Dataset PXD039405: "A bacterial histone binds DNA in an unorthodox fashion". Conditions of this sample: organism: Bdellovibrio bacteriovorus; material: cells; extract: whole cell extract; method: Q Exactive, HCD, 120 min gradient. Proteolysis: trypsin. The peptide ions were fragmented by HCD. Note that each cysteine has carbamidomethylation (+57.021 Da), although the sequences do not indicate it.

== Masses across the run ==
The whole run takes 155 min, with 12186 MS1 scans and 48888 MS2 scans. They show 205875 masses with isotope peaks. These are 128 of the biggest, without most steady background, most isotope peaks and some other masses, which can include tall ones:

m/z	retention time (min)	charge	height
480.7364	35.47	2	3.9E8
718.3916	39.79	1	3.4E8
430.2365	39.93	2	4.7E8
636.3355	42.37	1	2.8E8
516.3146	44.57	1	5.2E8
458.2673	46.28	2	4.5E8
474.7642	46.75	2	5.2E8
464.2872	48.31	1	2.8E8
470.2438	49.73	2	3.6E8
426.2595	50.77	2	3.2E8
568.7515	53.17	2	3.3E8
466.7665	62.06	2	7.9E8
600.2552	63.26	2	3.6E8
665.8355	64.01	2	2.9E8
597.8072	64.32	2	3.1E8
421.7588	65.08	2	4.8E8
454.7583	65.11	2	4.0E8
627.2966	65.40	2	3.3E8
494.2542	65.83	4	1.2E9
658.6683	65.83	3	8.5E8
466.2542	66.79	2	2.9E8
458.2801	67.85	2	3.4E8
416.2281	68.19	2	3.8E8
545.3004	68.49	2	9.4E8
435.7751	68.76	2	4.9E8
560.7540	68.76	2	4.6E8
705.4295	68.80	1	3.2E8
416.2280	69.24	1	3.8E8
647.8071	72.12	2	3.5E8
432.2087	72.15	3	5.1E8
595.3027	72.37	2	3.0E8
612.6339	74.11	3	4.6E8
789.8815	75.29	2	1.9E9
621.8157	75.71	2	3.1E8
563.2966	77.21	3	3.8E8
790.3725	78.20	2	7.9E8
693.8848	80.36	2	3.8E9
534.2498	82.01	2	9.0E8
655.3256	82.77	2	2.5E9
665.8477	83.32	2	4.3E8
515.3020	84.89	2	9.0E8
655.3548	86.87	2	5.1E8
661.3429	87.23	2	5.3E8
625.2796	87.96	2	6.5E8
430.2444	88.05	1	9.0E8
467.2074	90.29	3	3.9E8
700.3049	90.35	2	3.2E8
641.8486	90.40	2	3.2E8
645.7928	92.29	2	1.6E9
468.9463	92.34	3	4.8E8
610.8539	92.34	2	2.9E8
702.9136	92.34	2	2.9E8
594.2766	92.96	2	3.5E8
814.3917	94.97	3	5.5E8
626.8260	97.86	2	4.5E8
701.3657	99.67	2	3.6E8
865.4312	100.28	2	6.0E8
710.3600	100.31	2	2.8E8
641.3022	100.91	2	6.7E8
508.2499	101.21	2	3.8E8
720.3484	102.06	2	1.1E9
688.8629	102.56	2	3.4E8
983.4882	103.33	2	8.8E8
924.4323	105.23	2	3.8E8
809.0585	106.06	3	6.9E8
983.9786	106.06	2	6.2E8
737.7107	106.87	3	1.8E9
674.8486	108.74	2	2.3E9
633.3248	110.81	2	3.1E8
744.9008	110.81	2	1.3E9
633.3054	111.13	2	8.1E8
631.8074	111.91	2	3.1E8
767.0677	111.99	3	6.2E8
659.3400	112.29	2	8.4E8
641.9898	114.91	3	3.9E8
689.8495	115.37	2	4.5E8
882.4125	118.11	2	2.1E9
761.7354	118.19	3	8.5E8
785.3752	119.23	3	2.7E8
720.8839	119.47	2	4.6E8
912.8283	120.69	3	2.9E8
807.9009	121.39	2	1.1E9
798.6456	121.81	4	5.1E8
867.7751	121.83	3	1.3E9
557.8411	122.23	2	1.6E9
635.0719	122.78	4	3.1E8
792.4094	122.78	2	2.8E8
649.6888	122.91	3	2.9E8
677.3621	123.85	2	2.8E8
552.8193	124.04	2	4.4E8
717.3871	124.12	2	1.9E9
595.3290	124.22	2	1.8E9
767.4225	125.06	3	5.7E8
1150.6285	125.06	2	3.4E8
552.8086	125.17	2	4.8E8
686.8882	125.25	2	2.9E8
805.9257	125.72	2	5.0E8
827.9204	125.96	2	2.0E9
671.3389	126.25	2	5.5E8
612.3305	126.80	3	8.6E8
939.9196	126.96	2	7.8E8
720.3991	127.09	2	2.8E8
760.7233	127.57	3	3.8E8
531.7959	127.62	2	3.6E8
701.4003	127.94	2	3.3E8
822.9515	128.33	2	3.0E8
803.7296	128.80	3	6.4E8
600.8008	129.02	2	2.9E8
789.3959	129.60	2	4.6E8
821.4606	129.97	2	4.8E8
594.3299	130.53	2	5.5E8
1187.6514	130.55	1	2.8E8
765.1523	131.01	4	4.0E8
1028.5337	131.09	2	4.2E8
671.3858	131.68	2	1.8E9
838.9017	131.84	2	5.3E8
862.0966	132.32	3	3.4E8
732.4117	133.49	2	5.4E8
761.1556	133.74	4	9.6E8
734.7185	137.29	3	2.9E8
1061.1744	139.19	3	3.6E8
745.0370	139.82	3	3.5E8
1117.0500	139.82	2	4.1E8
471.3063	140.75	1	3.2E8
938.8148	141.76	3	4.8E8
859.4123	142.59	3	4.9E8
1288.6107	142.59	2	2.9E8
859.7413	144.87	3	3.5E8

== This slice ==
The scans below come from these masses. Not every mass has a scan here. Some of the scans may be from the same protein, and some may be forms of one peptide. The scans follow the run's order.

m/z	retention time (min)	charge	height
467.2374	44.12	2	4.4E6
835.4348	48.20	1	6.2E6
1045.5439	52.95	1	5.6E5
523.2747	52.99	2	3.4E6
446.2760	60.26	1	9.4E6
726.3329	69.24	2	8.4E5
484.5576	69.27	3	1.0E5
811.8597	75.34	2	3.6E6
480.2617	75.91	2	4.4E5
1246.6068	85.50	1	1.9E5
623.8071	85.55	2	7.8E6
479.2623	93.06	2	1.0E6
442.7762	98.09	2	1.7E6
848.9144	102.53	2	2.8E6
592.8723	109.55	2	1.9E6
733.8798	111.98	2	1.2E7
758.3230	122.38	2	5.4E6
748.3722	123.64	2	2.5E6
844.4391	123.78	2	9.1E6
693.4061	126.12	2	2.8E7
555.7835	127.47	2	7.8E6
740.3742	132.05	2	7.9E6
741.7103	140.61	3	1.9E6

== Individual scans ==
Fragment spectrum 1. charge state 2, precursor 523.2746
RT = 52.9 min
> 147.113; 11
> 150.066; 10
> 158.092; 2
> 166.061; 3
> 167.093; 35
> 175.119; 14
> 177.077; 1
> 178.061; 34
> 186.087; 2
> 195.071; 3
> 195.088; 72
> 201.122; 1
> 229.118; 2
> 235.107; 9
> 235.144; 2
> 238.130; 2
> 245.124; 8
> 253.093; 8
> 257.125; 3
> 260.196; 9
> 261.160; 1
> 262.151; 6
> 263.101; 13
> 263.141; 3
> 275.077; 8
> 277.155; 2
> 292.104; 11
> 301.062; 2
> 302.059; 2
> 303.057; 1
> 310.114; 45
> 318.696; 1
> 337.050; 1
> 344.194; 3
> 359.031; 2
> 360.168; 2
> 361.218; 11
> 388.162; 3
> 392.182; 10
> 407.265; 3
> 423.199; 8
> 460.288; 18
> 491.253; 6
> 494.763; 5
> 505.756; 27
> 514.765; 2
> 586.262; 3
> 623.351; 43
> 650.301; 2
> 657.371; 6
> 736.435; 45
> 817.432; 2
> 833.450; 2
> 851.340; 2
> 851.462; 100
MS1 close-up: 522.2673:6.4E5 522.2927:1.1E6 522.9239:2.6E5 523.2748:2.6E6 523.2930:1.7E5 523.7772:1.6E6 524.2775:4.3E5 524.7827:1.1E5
Interpretation: GHDLYVVSR
Est. probability: 0.99
Identified fragments: y1-17 at 158.092 | a2 at 167.093 | y1 at 175.119 | b2-18 at 177.077 | b2 at 195.088 | int DL-28 at 201.122 | int DL at 229.118 | int YV-28 at 235.144 | y2-17 at 245.124 | int HD at 253.093 | y2 at 262.151 | int YV at 263.141 | int LY at 277.155 | b3-18 at 292.104 | b3 at 310.114 | y3-17 at 344.194 | y3 at 361.218 | int DLY at 392.182 | b4 at 423.199 | y4 at 460.288 | int DLYV at 491.253 | y8^2+ at 494.763 | p-17^2+ at 514.765 | b5 at 586.262 | y5 at 623.351 | y6 at 736.435 | y7-18 at 833.450 | y7 at 851.462

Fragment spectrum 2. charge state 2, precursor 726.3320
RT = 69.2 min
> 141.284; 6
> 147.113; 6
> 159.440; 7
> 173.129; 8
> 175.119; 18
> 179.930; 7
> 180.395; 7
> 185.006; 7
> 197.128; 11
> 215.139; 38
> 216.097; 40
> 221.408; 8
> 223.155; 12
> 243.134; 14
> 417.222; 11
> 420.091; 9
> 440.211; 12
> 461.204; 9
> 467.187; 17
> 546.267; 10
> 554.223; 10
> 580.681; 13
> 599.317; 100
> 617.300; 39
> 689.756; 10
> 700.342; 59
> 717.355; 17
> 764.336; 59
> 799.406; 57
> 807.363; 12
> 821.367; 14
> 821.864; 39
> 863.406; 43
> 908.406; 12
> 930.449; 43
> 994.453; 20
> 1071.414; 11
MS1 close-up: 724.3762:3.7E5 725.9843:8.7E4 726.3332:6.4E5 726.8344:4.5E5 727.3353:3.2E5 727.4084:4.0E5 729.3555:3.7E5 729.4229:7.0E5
Interpretation: ELSQMVM(+15.99)AEQNR
Est. probability: 0.99
Identified fragments: y1 at 175.119 | a2 at 215.139 | b2 at 243.134 | y3 at 417.222 | b4-18 at 440.211 | y4 at 546.267 | y5 at 617.300 | y6-64 at 700.342 | y6 at 764.336 | y7-64 at 799.406 | y7 at 863.406 | y8-64 at 930.449 | y8 at 994.453

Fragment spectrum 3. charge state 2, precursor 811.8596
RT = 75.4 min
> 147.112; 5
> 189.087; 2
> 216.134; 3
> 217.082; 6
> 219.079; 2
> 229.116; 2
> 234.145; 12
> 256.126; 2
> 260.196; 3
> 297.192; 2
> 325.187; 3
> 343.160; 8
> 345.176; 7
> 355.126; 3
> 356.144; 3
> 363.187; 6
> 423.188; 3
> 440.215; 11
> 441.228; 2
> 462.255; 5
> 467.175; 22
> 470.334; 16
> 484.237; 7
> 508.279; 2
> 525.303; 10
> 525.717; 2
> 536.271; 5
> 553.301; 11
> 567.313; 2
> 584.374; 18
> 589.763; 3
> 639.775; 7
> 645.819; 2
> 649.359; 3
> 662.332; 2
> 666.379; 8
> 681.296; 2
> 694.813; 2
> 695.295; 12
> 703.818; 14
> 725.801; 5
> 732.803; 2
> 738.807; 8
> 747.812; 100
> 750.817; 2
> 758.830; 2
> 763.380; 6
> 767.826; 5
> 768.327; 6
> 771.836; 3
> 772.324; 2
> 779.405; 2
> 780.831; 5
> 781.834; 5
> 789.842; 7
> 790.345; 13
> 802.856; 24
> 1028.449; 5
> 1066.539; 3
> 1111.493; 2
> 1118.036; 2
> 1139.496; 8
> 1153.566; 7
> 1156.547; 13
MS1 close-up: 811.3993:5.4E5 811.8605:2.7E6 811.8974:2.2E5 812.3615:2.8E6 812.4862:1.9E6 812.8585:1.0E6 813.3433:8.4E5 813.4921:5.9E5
Interpretation: unknown

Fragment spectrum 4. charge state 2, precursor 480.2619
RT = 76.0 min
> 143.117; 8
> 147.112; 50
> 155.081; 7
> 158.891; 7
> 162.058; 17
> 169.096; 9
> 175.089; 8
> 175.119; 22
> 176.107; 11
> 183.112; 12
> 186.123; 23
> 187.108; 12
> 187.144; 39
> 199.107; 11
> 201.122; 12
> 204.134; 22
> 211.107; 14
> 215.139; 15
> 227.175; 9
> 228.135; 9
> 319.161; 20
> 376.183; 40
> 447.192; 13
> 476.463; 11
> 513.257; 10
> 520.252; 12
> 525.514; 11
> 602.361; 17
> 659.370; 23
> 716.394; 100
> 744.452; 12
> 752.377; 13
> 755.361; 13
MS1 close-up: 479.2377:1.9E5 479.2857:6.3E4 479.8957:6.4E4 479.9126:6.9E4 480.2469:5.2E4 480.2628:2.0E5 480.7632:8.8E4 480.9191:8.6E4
Interpretation: SGVGGILGDGK
Est. probability: 0.99
Identified fragments: y1 at 147.112 | y2-18 at 186.123 | y2-17 at 187.108 | y2 at 204.134 | int IL at 227.175 | int GGI at 228.135 | y3 at 319.161 | y4 at 376.183 | y7 at 659.370 | y8 at 716.394

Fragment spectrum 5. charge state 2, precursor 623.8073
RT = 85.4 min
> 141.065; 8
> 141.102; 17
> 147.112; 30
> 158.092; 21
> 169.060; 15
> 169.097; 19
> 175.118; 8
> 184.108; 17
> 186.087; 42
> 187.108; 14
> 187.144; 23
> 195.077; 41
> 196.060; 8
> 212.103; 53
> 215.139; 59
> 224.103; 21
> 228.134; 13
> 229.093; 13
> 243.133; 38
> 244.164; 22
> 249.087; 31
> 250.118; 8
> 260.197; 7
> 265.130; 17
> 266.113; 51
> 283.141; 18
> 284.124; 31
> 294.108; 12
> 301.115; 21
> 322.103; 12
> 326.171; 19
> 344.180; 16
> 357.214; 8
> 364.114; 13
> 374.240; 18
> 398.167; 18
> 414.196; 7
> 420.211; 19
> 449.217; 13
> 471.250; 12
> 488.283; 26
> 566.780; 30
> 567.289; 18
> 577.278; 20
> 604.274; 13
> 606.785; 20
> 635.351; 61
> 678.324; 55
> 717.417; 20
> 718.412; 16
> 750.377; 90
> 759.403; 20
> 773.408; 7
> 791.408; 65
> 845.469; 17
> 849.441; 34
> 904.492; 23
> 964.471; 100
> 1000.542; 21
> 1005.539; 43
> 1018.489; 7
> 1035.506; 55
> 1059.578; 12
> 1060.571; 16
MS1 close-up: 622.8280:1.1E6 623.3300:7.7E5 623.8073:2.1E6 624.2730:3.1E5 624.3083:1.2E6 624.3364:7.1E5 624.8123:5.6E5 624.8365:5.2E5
Interpretation: NPADVDFNNLK
Est. probability: 0.99
Identified fragments: int PA-28 at 141.102 | y1 at 147.112 | int PA at 169.097 | a2 at 184.108 | b2-17 at 195.077 | b2 at 212.103 | int NL at 228.134 | int NN at 229.093 | y2 at 260.197 | b3-18 at 265.130 | b3-17 at 266.113 | b3 at 283.141 | int PAD at 284.124 | y3-17 at 357.214 | y3 at 374.240 | b4 at 398.167 | y4-17 at 471.250 | y4 at 488.283 | y10^2+ at 566.780 | y5 at 635.351 | y6 at 750.377 | y7 at 849.441 | y8 at 964.471 | y9-17 at 1018.489 | y9 at 1035.506
Probable co-eluting peptide: NADVQAIISADK/2 at m/z 622.83, with b2 at 186.087 | b3 at 301.115 | y4 at 420.211 | y7 at 717.417 | y8 at 845.469

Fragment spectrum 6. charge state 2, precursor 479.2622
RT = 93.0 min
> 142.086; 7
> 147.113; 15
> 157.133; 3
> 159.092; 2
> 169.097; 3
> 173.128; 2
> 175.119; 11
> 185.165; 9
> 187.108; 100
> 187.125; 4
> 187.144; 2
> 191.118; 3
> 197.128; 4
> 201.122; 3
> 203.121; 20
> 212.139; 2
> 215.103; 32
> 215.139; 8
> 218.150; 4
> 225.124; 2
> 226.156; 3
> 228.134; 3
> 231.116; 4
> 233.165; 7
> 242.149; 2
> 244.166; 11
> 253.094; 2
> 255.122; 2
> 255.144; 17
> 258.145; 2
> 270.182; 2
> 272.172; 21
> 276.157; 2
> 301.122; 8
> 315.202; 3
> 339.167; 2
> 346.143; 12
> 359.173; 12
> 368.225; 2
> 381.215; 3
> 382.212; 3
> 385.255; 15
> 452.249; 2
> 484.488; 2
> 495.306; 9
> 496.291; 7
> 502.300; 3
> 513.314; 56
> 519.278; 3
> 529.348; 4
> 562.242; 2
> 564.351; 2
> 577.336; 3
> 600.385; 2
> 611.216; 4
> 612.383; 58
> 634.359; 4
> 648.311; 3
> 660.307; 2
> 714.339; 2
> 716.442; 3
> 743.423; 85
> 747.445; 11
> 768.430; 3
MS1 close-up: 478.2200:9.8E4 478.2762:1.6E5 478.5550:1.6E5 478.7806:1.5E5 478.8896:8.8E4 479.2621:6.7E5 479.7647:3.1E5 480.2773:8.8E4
Interpretation: DVMVQIPR
Est. probability: 0.99
Identified fragments: y1 at 175.119 | a2 at 187.108 | int VM-28 at 203.121 | b2 at 215.103 | int VQ at 228.134 | int VM at 231.116 | int QI at 242.149 | y2-17 at 255.144 | y2 at 272.172 | b3 at 346.143 | int MVQ at 359.173 | y3-17 at 368.225 | y3 at 385.255 | y4-18 at 495.306 | y4-17 at 496.291 | y4 at 513.314 | y5 at 612.383 | y6 at 743.423

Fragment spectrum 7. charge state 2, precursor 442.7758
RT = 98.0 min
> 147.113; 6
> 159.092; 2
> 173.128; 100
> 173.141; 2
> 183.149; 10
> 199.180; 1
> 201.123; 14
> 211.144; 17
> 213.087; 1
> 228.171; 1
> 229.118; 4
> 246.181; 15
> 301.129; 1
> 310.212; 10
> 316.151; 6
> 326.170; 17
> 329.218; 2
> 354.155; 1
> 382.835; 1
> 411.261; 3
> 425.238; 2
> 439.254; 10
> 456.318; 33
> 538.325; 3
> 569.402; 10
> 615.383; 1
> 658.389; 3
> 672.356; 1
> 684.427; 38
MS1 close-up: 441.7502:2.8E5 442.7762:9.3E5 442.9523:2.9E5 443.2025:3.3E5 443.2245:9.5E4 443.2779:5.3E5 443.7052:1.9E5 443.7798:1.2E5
Interpretation: SIDLPIVK
Est. probability: 0.99
Identified fragments: y1 at 147.113 | a2 at 173.128 | int LP-28 at 183.149 | b2 at 201.123 | int LP at 211.144 | y2-18 at 228.171 | int ID at 229.118 | y2 at 246.181 | int PIV at 310.212 | b3 at 316.151 | int DLP at 326.170 | int IDLP at 439.254 | y4 at 456.318 | y5 at 569.402 | y6 at 684.427

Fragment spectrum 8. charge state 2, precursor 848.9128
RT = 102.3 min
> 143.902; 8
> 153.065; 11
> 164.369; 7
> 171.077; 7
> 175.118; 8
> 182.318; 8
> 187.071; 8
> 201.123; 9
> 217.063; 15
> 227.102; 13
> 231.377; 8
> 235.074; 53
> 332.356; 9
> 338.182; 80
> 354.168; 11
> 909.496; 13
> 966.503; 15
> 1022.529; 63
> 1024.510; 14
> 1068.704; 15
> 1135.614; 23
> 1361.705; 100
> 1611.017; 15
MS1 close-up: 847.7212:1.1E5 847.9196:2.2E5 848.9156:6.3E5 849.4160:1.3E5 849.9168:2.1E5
Interpretation: M(+15.99)STPEIGQGTLIDYR
Est. probability: 0.90
Identified fragments: b2-64 at 171.077 | y1 at 175.118 | b2-18 at 217.063 | int PE at 227.102 | b2 at 235.074 | y2 at 338.182 | y9 at 1022.529 | y10 at 1135.614 | y12 at 1361.705

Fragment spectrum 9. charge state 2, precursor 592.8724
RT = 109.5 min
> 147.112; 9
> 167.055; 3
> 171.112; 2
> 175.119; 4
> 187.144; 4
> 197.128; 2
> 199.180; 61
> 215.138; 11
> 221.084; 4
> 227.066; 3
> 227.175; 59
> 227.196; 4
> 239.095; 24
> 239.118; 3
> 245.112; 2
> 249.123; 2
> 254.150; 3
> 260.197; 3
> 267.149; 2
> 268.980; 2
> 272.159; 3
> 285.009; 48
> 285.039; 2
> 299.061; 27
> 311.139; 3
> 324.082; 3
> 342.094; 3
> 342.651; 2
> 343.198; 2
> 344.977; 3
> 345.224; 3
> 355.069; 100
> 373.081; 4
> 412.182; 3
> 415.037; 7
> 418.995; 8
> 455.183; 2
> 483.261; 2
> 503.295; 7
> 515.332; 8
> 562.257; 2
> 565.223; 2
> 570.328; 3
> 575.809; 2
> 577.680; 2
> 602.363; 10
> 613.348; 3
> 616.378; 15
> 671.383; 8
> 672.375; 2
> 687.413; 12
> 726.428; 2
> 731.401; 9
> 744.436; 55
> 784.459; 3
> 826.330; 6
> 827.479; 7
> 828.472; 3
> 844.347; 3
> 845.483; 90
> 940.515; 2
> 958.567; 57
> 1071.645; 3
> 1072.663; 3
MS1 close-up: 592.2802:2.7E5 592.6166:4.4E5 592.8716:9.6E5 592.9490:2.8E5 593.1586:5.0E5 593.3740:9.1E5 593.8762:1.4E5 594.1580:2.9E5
Interpretation: ILITGATGLIGR
Est. probability: 0.99
Identified fragments: int GL at 171.112 | y1 at 175.119 | int IT-28 at 187.144 | int IT-18 at 197.128 | a2 at 199.180 | int IT at 215.138 | b2 at 227.175 | int ITG-18 at 254.150 | int ITG at 272.159 | int ITGA at 343.198 | y3 at 345.224 | y5 at 515.332 | y6 at 616.378 | y7 at 687.413 | y8-18 at 726.428 | y8 at 744.436 | y9-18 at 827.479 | y9 at 845.483 | y10 at 958.567 | y11 at 1071.645

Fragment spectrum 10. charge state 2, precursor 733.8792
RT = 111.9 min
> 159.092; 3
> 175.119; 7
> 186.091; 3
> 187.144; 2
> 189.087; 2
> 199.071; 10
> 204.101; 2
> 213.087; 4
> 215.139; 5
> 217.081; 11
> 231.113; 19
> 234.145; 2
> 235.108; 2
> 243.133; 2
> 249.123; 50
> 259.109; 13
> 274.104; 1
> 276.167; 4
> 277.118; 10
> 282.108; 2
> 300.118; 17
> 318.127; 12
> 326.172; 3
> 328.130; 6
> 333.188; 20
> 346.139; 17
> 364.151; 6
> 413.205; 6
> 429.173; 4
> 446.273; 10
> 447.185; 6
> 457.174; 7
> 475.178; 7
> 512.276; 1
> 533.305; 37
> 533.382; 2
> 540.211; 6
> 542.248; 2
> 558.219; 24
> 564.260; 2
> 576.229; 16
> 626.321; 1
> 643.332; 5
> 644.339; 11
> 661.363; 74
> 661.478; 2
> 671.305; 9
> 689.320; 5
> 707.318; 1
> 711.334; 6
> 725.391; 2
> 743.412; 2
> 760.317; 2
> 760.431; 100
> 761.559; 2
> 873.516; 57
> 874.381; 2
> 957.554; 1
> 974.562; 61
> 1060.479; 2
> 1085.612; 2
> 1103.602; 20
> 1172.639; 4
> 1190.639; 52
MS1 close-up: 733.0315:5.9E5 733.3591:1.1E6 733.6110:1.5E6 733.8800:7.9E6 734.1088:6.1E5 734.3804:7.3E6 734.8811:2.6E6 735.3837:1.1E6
Interpretation: EFSETLVQSLGTR
Est. probability: 0.99
Identified fragments: y1 at 175.119 | int TL-28 at 187.144 | int SE-28 at 189.087 | int SE-18 at 199.071 | int TL at 215.139 | int SE at 217.081 | int FS at 235.108 | a2 at 249.123 | b2-18 at 259.109 | y2 at 276.167 | b2 at 277.118 | int SET-18 at 300.118 | int SET at 318.127 | y3 at 333.188 | b3-18 at 346.139 | b3 at 364.151 | y4 at 446.273 | b4-18 at 475.178 | y5 at 533.305 | b5-18 at 576.229 | y6-17 at 644.339 | y6 at 661.363 | b6-18 at 689.320 | y7-17 at 743.412 | y7 at 760.431 | y8 at 873.516 | y9 at 974.562 | y10 at 1103.602 | y11 at 1190.639

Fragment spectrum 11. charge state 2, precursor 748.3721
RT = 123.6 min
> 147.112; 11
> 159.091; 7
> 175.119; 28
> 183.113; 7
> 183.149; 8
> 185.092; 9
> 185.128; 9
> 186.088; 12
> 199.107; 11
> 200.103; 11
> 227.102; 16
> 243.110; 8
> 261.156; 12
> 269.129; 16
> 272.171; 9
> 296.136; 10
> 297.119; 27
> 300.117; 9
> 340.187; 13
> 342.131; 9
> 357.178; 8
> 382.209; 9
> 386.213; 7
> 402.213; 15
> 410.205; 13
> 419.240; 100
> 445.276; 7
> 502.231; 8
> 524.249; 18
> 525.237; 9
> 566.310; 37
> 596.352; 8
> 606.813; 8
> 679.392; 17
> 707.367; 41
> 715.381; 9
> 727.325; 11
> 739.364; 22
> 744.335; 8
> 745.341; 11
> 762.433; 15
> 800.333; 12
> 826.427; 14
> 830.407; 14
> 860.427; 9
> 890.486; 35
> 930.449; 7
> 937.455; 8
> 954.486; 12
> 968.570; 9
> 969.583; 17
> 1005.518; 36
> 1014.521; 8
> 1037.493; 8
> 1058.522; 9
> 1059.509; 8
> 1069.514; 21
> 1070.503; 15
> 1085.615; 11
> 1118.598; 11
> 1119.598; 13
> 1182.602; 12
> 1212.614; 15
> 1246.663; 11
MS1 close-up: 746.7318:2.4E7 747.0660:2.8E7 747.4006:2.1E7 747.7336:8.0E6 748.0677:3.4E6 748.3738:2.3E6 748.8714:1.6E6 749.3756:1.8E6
Interpretation: QGGALDQM(+15.99)LFPFR
Est. probability: 0.99
Identified fragments: y1 at 175.119 | int AL at 185.128 | b2 at 186.088 | b3 at 243.110 | b4-18 at 296.136 | b4-17 at 297.119 | int LDQ at 357.178 | y3-17 at 402.213 | b5-17 at 410.205 | y3 at 419.240 | b6-18 at 524.249 | y4 at 566.310 | y5 at 679.392 | p-18^2+ at 739.364 | y6-64 at 762.433 | b8-17 at 800.333 | y6 at 826.427 | y7-64 at 890.486 | y7-17 at 937.455 | y7 at 954.486 | y8-64 at 1005.518 | y8 at 1069.514 | y9-64 at 1118.598 | y9-64 M+1 at 1119.598 | y9 at 1182.602 | y11-64 at 1246.663

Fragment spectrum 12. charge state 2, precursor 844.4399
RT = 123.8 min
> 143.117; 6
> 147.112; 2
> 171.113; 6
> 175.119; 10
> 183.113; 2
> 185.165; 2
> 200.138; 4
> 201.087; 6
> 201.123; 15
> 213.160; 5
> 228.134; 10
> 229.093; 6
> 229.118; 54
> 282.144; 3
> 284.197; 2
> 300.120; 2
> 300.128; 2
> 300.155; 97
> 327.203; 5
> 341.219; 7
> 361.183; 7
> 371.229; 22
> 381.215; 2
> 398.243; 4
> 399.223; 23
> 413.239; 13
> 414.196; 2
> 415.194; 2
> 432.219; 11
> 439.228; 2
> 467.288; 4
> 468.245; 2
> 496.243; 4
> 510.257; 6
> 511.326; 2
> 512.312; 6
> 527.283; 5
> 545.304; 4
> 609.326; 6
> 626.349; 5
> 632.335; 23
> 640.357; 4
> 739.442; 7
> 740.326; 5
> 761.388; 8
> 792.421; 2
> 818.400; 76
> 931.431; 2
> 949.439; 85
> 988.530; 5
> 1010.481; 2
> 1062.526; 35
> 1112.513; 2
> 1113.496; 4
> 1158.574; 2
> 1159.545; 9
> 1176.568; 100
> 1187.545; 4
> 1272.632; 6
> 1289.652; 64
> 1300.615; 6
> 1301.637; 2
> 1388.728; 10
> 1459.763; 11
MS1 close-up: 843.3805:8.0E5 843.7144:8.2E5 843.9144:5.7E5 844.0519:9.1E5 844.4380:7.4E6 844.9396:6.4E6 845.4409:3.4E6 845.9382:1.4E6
Interpretation: VEAVINLMGESIAGER
Est. probability: 0.99
Identified fragments: int AV-28 at 143.117 | int AV at 171.113 | y1 at 175.119 | int VI-28 at 185.165 | int IN-28 at 200.138 | int EA at 201.087 | a2 at 201.123 | int VI at 213.160 | int IN at 228.134 | b2 at 229.118 | b3-18 at 282.144 | int AVI at 284.197 | b3 at 300.155 | int VIN at 327.203 | int INL at 341.219 | y3 at 361.183 | a4 at 371.229 | b4-18 at 381.215 | int AVIN at 398.243 | b4 at 399.223 | int EAVI at 413.239 | y4-17 at 415.194 | y4 at 432.219 | b5 at 512.312 | y5 at 545.304 | b6-17 at 609.326 | b6 at 626.349 | y6 at 632.335 | b7 at 739.442 | y8 at 818.400 | y9-18 at 931.431 | y9 at 949.439 | y10 at 1062.526 | y11-17 at 1159.545 | y11 at 1176.568 | y12-17 at 1272.632 | y12 at 1289.652 | y13 at 1388.728 | y14 at 1459.763

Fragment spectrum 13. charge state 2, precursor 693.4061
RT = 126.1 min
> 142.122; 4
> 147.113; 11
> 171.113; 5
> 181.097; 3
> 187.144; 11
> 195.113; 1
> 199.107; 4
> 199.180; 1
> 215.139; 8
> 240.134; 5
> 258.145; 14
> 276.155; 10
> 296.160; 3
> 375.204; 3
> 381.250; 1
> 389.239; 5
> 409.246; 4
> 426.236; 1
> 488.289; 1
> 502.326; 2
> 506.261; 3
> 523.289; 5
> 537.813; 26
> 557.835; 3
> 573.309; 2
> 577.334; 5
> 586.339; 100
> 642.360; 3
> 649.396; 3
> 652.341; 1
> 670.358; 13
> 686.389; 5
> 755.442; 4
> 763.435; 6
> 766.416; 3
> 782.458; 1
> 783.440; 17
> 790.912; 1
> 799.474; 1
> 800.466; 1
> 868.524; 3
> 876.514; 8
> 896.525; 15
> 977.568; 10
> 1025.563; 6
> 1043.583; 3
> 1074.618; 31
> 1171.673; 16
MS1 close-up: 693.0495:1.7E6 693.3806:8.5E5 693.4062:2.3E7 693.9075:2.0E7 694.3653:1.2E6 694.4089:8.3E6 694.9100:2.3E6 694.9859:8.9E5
Interpretation: ITPPTLNFLIEK
Est. probability: 0.99
Identified fragments: y1 at 147.113 | int TP-28 at 171.113 | int TP-18 at 181.097 | a2 at 187.144 | int PP at 195.113 | int TP at 199.107 | b2 at 215.139 | y2-18 at 258.145 | y2 at 276.155 | int TPP at 296.160 | int LNF at 375.204 | a4 at 381.250 | y3 at 389.239 | b4 at 409.246 | int PTLN at 426.236 | int LNFL at 488.289 | y4 at 502.326 | int PPTLN at 523.289 | y9^2+ at 537.813 | y10-18^2+ at 577.334 | y10^2+ at 586.339 | y5 at 649.396 | int PPTLNF at 670.358 | int PTLNFL at 686.389 | y6 at 763.435 | y7 at 876.514 | y8 at 977.568 | y9 at 1074.618 | y10 at 1171.673

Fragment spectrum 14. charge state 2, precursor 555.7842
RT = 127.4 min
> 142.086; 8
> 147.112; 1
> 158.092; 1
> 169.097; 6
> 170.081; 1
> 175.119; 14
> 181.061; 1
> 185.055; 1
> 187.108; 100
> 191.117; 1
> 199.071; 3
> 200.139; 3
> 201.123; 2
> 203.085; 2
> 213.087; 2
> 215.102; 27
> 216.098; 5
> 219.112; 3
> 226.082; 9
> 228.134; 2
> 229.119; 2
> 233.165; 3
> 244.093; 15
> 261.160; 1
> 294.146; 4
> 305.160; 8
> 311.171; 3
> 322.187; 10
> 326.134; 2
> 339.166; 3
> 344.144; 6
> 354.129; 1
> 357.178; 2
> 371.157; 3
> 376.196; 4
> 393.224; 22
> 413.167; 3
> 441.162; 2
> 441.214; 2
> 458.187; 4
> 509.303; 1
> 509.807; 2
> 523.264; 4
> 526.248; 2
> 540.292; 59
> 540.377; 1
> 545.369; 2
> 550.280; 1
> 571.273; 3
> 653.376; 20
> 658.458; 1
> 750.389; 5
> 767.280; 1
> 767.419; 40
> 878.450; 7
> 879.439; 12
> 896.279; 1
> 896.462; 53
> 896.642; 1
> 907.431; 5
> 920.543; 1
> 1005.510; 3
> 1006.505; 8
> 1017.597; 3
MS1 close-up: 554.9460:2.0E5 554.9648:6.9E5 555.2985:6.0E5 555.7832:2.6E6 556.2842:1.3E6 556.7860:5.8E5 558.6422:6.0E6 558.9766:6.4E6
Interpretation: DVENIFAFR
Est. probability: 0.99
Identified fragments: y1-17 at 158.092 | y1 at 175.119 | a2 at 187.108 | int FA-28 at 191.117 | int NI-28 at 200.139 | int VE-28 at 201.123 | b2 at 215.102 | int EN-28 at 216.098 | int FA at 219.112 | int EN-18 at 226.082 | int NI at 228.134 | int VE at 229.119 | int IF-28 at 233.165 | int EN at 244.093 | int IF at 261.160 | y2-17 at 305.160 | y2 at 322.187 | b3-18 at 326.134 | int ENI-18 at 339.166 | b3 at 344.144 | int ENI at 357.178 | y3-17 at 376.196 | y3 at 393.224 | b4-17 at 441.162 | b4 at 458.187 | y4-17 at 523.264 | y4 at 540.292 | b5 at 571.273 | y5 at 653.376 | y6-17 at 750.389 | y6 at 767.419 | y7-18 at 878.450 | y7-17 at 879.439 | y7 at 896.462

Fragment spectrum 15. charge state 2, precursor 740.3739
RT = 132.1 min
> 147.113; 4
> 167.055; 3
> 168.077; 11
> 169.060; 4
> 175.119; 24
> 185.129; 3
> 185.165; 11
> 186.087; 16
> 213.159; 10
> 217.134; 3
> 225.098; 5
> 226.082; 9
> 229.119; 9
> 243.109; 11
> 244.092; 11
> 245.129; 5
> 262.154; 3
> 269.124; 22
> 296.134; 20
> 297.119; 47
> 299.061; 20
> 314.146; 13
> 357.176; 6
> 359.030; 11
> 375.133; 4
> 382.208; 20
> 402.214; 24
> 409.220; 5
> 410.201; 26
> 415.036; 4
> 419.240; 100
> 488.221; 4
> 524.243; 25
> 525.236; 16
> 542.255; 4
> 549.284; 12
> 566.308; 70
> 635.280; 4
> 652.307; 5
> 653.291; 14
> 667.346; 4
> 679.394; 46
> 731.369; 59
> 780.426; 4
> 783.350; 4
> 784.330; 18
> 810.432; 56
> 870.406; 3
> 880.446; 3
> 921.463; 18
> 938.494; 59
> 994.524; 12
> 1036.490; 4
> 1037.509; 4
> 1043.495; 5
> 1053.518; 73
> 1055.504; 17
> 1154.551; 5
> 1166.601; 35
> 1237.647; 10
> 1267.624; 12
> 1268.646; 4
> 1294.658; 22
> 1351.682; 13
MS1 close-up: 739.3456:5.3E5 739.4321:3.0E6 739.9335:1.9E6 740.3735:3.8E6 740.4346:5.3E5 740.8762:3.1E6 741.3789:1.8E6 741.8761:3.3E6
Relative to scan 11, this peptide measures about 16.00 Da lighter. The peaks in common include that scan's b2, b3, y1, y3, y4 and y5. Shifted by that mass: that scan's y6 to 810.432, y7 to 938.494, y8 to 1053.518, y9 to 1166.601.
Interpretation: QGGALDQMLFPFR
Est. probability: 0.99
Identified fragments: b2-18 at 168.077 | b2-17 at 169.060 | y1 at 175.119 | int AL at 185.129 | b2 at 186.087 | int FP-28 at 217.134 | b3-18 at 225.098 | b3-17 at 226.082 | int LD at 229.119 | b3 at 243.109 | int DQ at 244.092 | int FP at 245.129 | b4-18 at 296.134 | b4-17 at 297.119 | b4 at 314.146 | int LDQ at 357.176 | int DQM at 375.133 | y3-17 at 402.214 | b5-18 at 409.220 | b5-17 at 410.201 | y3 at 419.240 | int LDQM at 488.221 | b6-18 at 524.243 | b6 at 542.255 | y4-17 at 549.284 | y4 at 566.308 | b7-18 at 652.307 | b7-17 at 653.291 | y12-18^2+ at 667.346 | y5 at 679.394 | p-18^2+ at 731.369 | b8-18 at 783.350 | b8-17 at 784.330 | y6 at 810.432 | y7-17 at 921.463 | y7 at 938.494 | y8-17 at 1036.490 | b10-18 at 1043.495 | y8 at 1053.518 | y9 at 1166.601 | y10 at 1237.647 | y11 at 1294.658 | y12 at 1351.682

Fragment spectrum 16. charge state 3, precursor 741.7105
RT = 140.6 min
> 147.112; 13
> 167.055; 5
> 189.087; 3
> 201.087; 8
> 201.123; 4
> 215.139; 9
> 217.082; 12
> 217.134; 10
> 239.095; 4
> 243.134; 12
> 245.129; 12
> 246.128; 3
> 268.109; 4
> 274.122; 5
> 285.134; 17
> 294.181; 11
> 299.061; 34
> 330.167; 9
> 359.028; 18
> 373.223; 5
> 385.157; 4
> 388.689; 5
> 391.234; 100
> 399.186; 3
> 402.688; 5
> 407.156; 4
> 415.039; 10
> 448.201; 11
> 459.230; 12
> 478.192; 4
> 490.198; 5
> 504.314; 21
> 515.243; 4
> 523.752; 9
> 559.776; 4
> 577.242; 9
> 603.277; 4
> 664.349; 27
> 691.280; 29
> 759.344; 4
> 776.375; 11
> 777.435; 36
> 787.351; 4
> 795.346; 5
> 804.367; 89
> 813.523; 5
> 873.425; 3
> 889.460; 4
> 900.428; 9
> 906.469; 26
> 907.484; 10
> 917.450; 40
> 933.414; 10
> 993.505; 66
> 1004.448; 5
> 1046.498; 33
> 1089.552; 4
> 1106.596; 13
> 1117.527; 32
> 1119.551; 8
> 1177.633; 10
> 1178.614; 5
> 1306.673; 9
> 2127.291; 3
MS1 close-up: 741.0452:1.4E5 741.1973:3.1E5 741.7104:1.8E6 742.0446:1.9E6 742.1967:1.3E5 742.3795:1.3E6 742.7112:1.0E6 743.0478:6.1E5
Interpretation: FHYENLLEALSEICLPFK
Est. probability: 0.99
Identified fragments: y1 at 147.112 | int SE-28 at 189.087 | int EA at 201.087 | int LS at 201.123 | int LE-28 at 215.139 | int SE at 217.082 | int PF-28 at 217.134 | int LE at 243.134 | int PF at 245.129 | int IC-28 at 246.128 | int IC at 274.122 | b2 at 285.134 | y2 at 294.181 | int LSE at 330.167 | y3-18 at 373.223 | y3 at 391.234 | b6^2+ at 402.688 | int YEN at 407.156 | b3 at 448.201 | b7^2+ at 459.230 | int SEIC at 490.198 | y4 at 504.314 | b8-17^2+ at 515.243 | b8^2+ at 523.752 | b4 at 577.242 | y5 at 664.349 | b5 at 691.280 | a6 at 776.375 | y6 at 777.435 | b6-17 at 787.351 | b6 at 804.367 | y7-17 at 889.460 | b7-17 at 900.428 | y7 at 906.469 | b7 at 917.450 | y8 at 993.505 | b8 at 1046.498 | y9-17 at 1089.552 | y9 at 1106.596 | b9 at 1117.527 | y10 at 1177.633 | y11 at 1306.673

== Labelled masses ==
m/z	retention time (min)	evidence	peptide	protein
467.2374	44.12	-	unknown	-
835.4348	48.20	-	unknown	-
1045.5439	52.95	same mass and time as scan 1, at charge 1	GHDLYVVSR	sulA
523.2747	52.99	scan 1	GHDLYVVSR	sulA
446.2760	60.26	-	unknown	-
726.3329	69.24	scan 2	ELSQMVM(+15.99)AEQNR	ssuB
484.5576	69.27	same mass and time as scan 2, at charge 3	ELSQMVM(+15.99)AEQNR	ssuB
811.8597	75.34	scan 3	unknown	-
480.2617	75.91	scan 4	SGVGGILGDGK	sulA
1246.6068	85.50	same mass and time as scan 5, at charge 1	NPADVDFNNLK	ssuB
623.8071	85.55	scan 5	NPADVDFNNLK	ssuB
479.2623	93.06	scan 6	DVMVQIPR	ssuB
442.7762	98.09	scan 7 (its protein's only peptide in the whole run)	SIDLPIVK	Ribosomal-protein-alanine acetyltransferase (Q6MK55) (rests on one peptide)
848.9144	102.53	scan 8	M(+15.99)STPEIGQGTLIDYR	sulA
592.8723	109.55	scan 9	ILITGATGLIGR	sulA
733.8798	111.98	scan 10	EFSETLVQSLGTR	sulA
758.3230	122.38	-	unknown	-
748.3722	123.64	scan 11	QGGALDQM(+15.99)LFPFR	sulA
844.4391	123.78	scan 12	VEAVINLMGESIAGER	sulA
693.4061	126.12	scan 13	ITPPTLNFLIEK	sulA
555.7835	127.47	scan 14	DVENIFAFR	sulA
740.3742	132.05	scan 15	QGGALDQMLFPFR	sulA
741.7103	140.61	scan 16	FHYENLLEALSEICLPFK	sulA

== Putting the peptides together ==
- Scans 1, 4, 8, 9, 10, 11, 12, 13, 14, 15 and 16: 10 peptides of Cell division inhibitor SULA (sulA, Q6ML18). These scans cover residues 3-14, 24-32, 65-80, 169-192, 232-244, 283-300, 332-358 and 433-441 of its 456 residues.
- Scans 2, 5 and 6: 3 peptides of ABC transporter ATP-binding protein (ssuB, Q6MJM5). These scans cover residues 221-228, 231-241 and 243-254 of its 266 residues.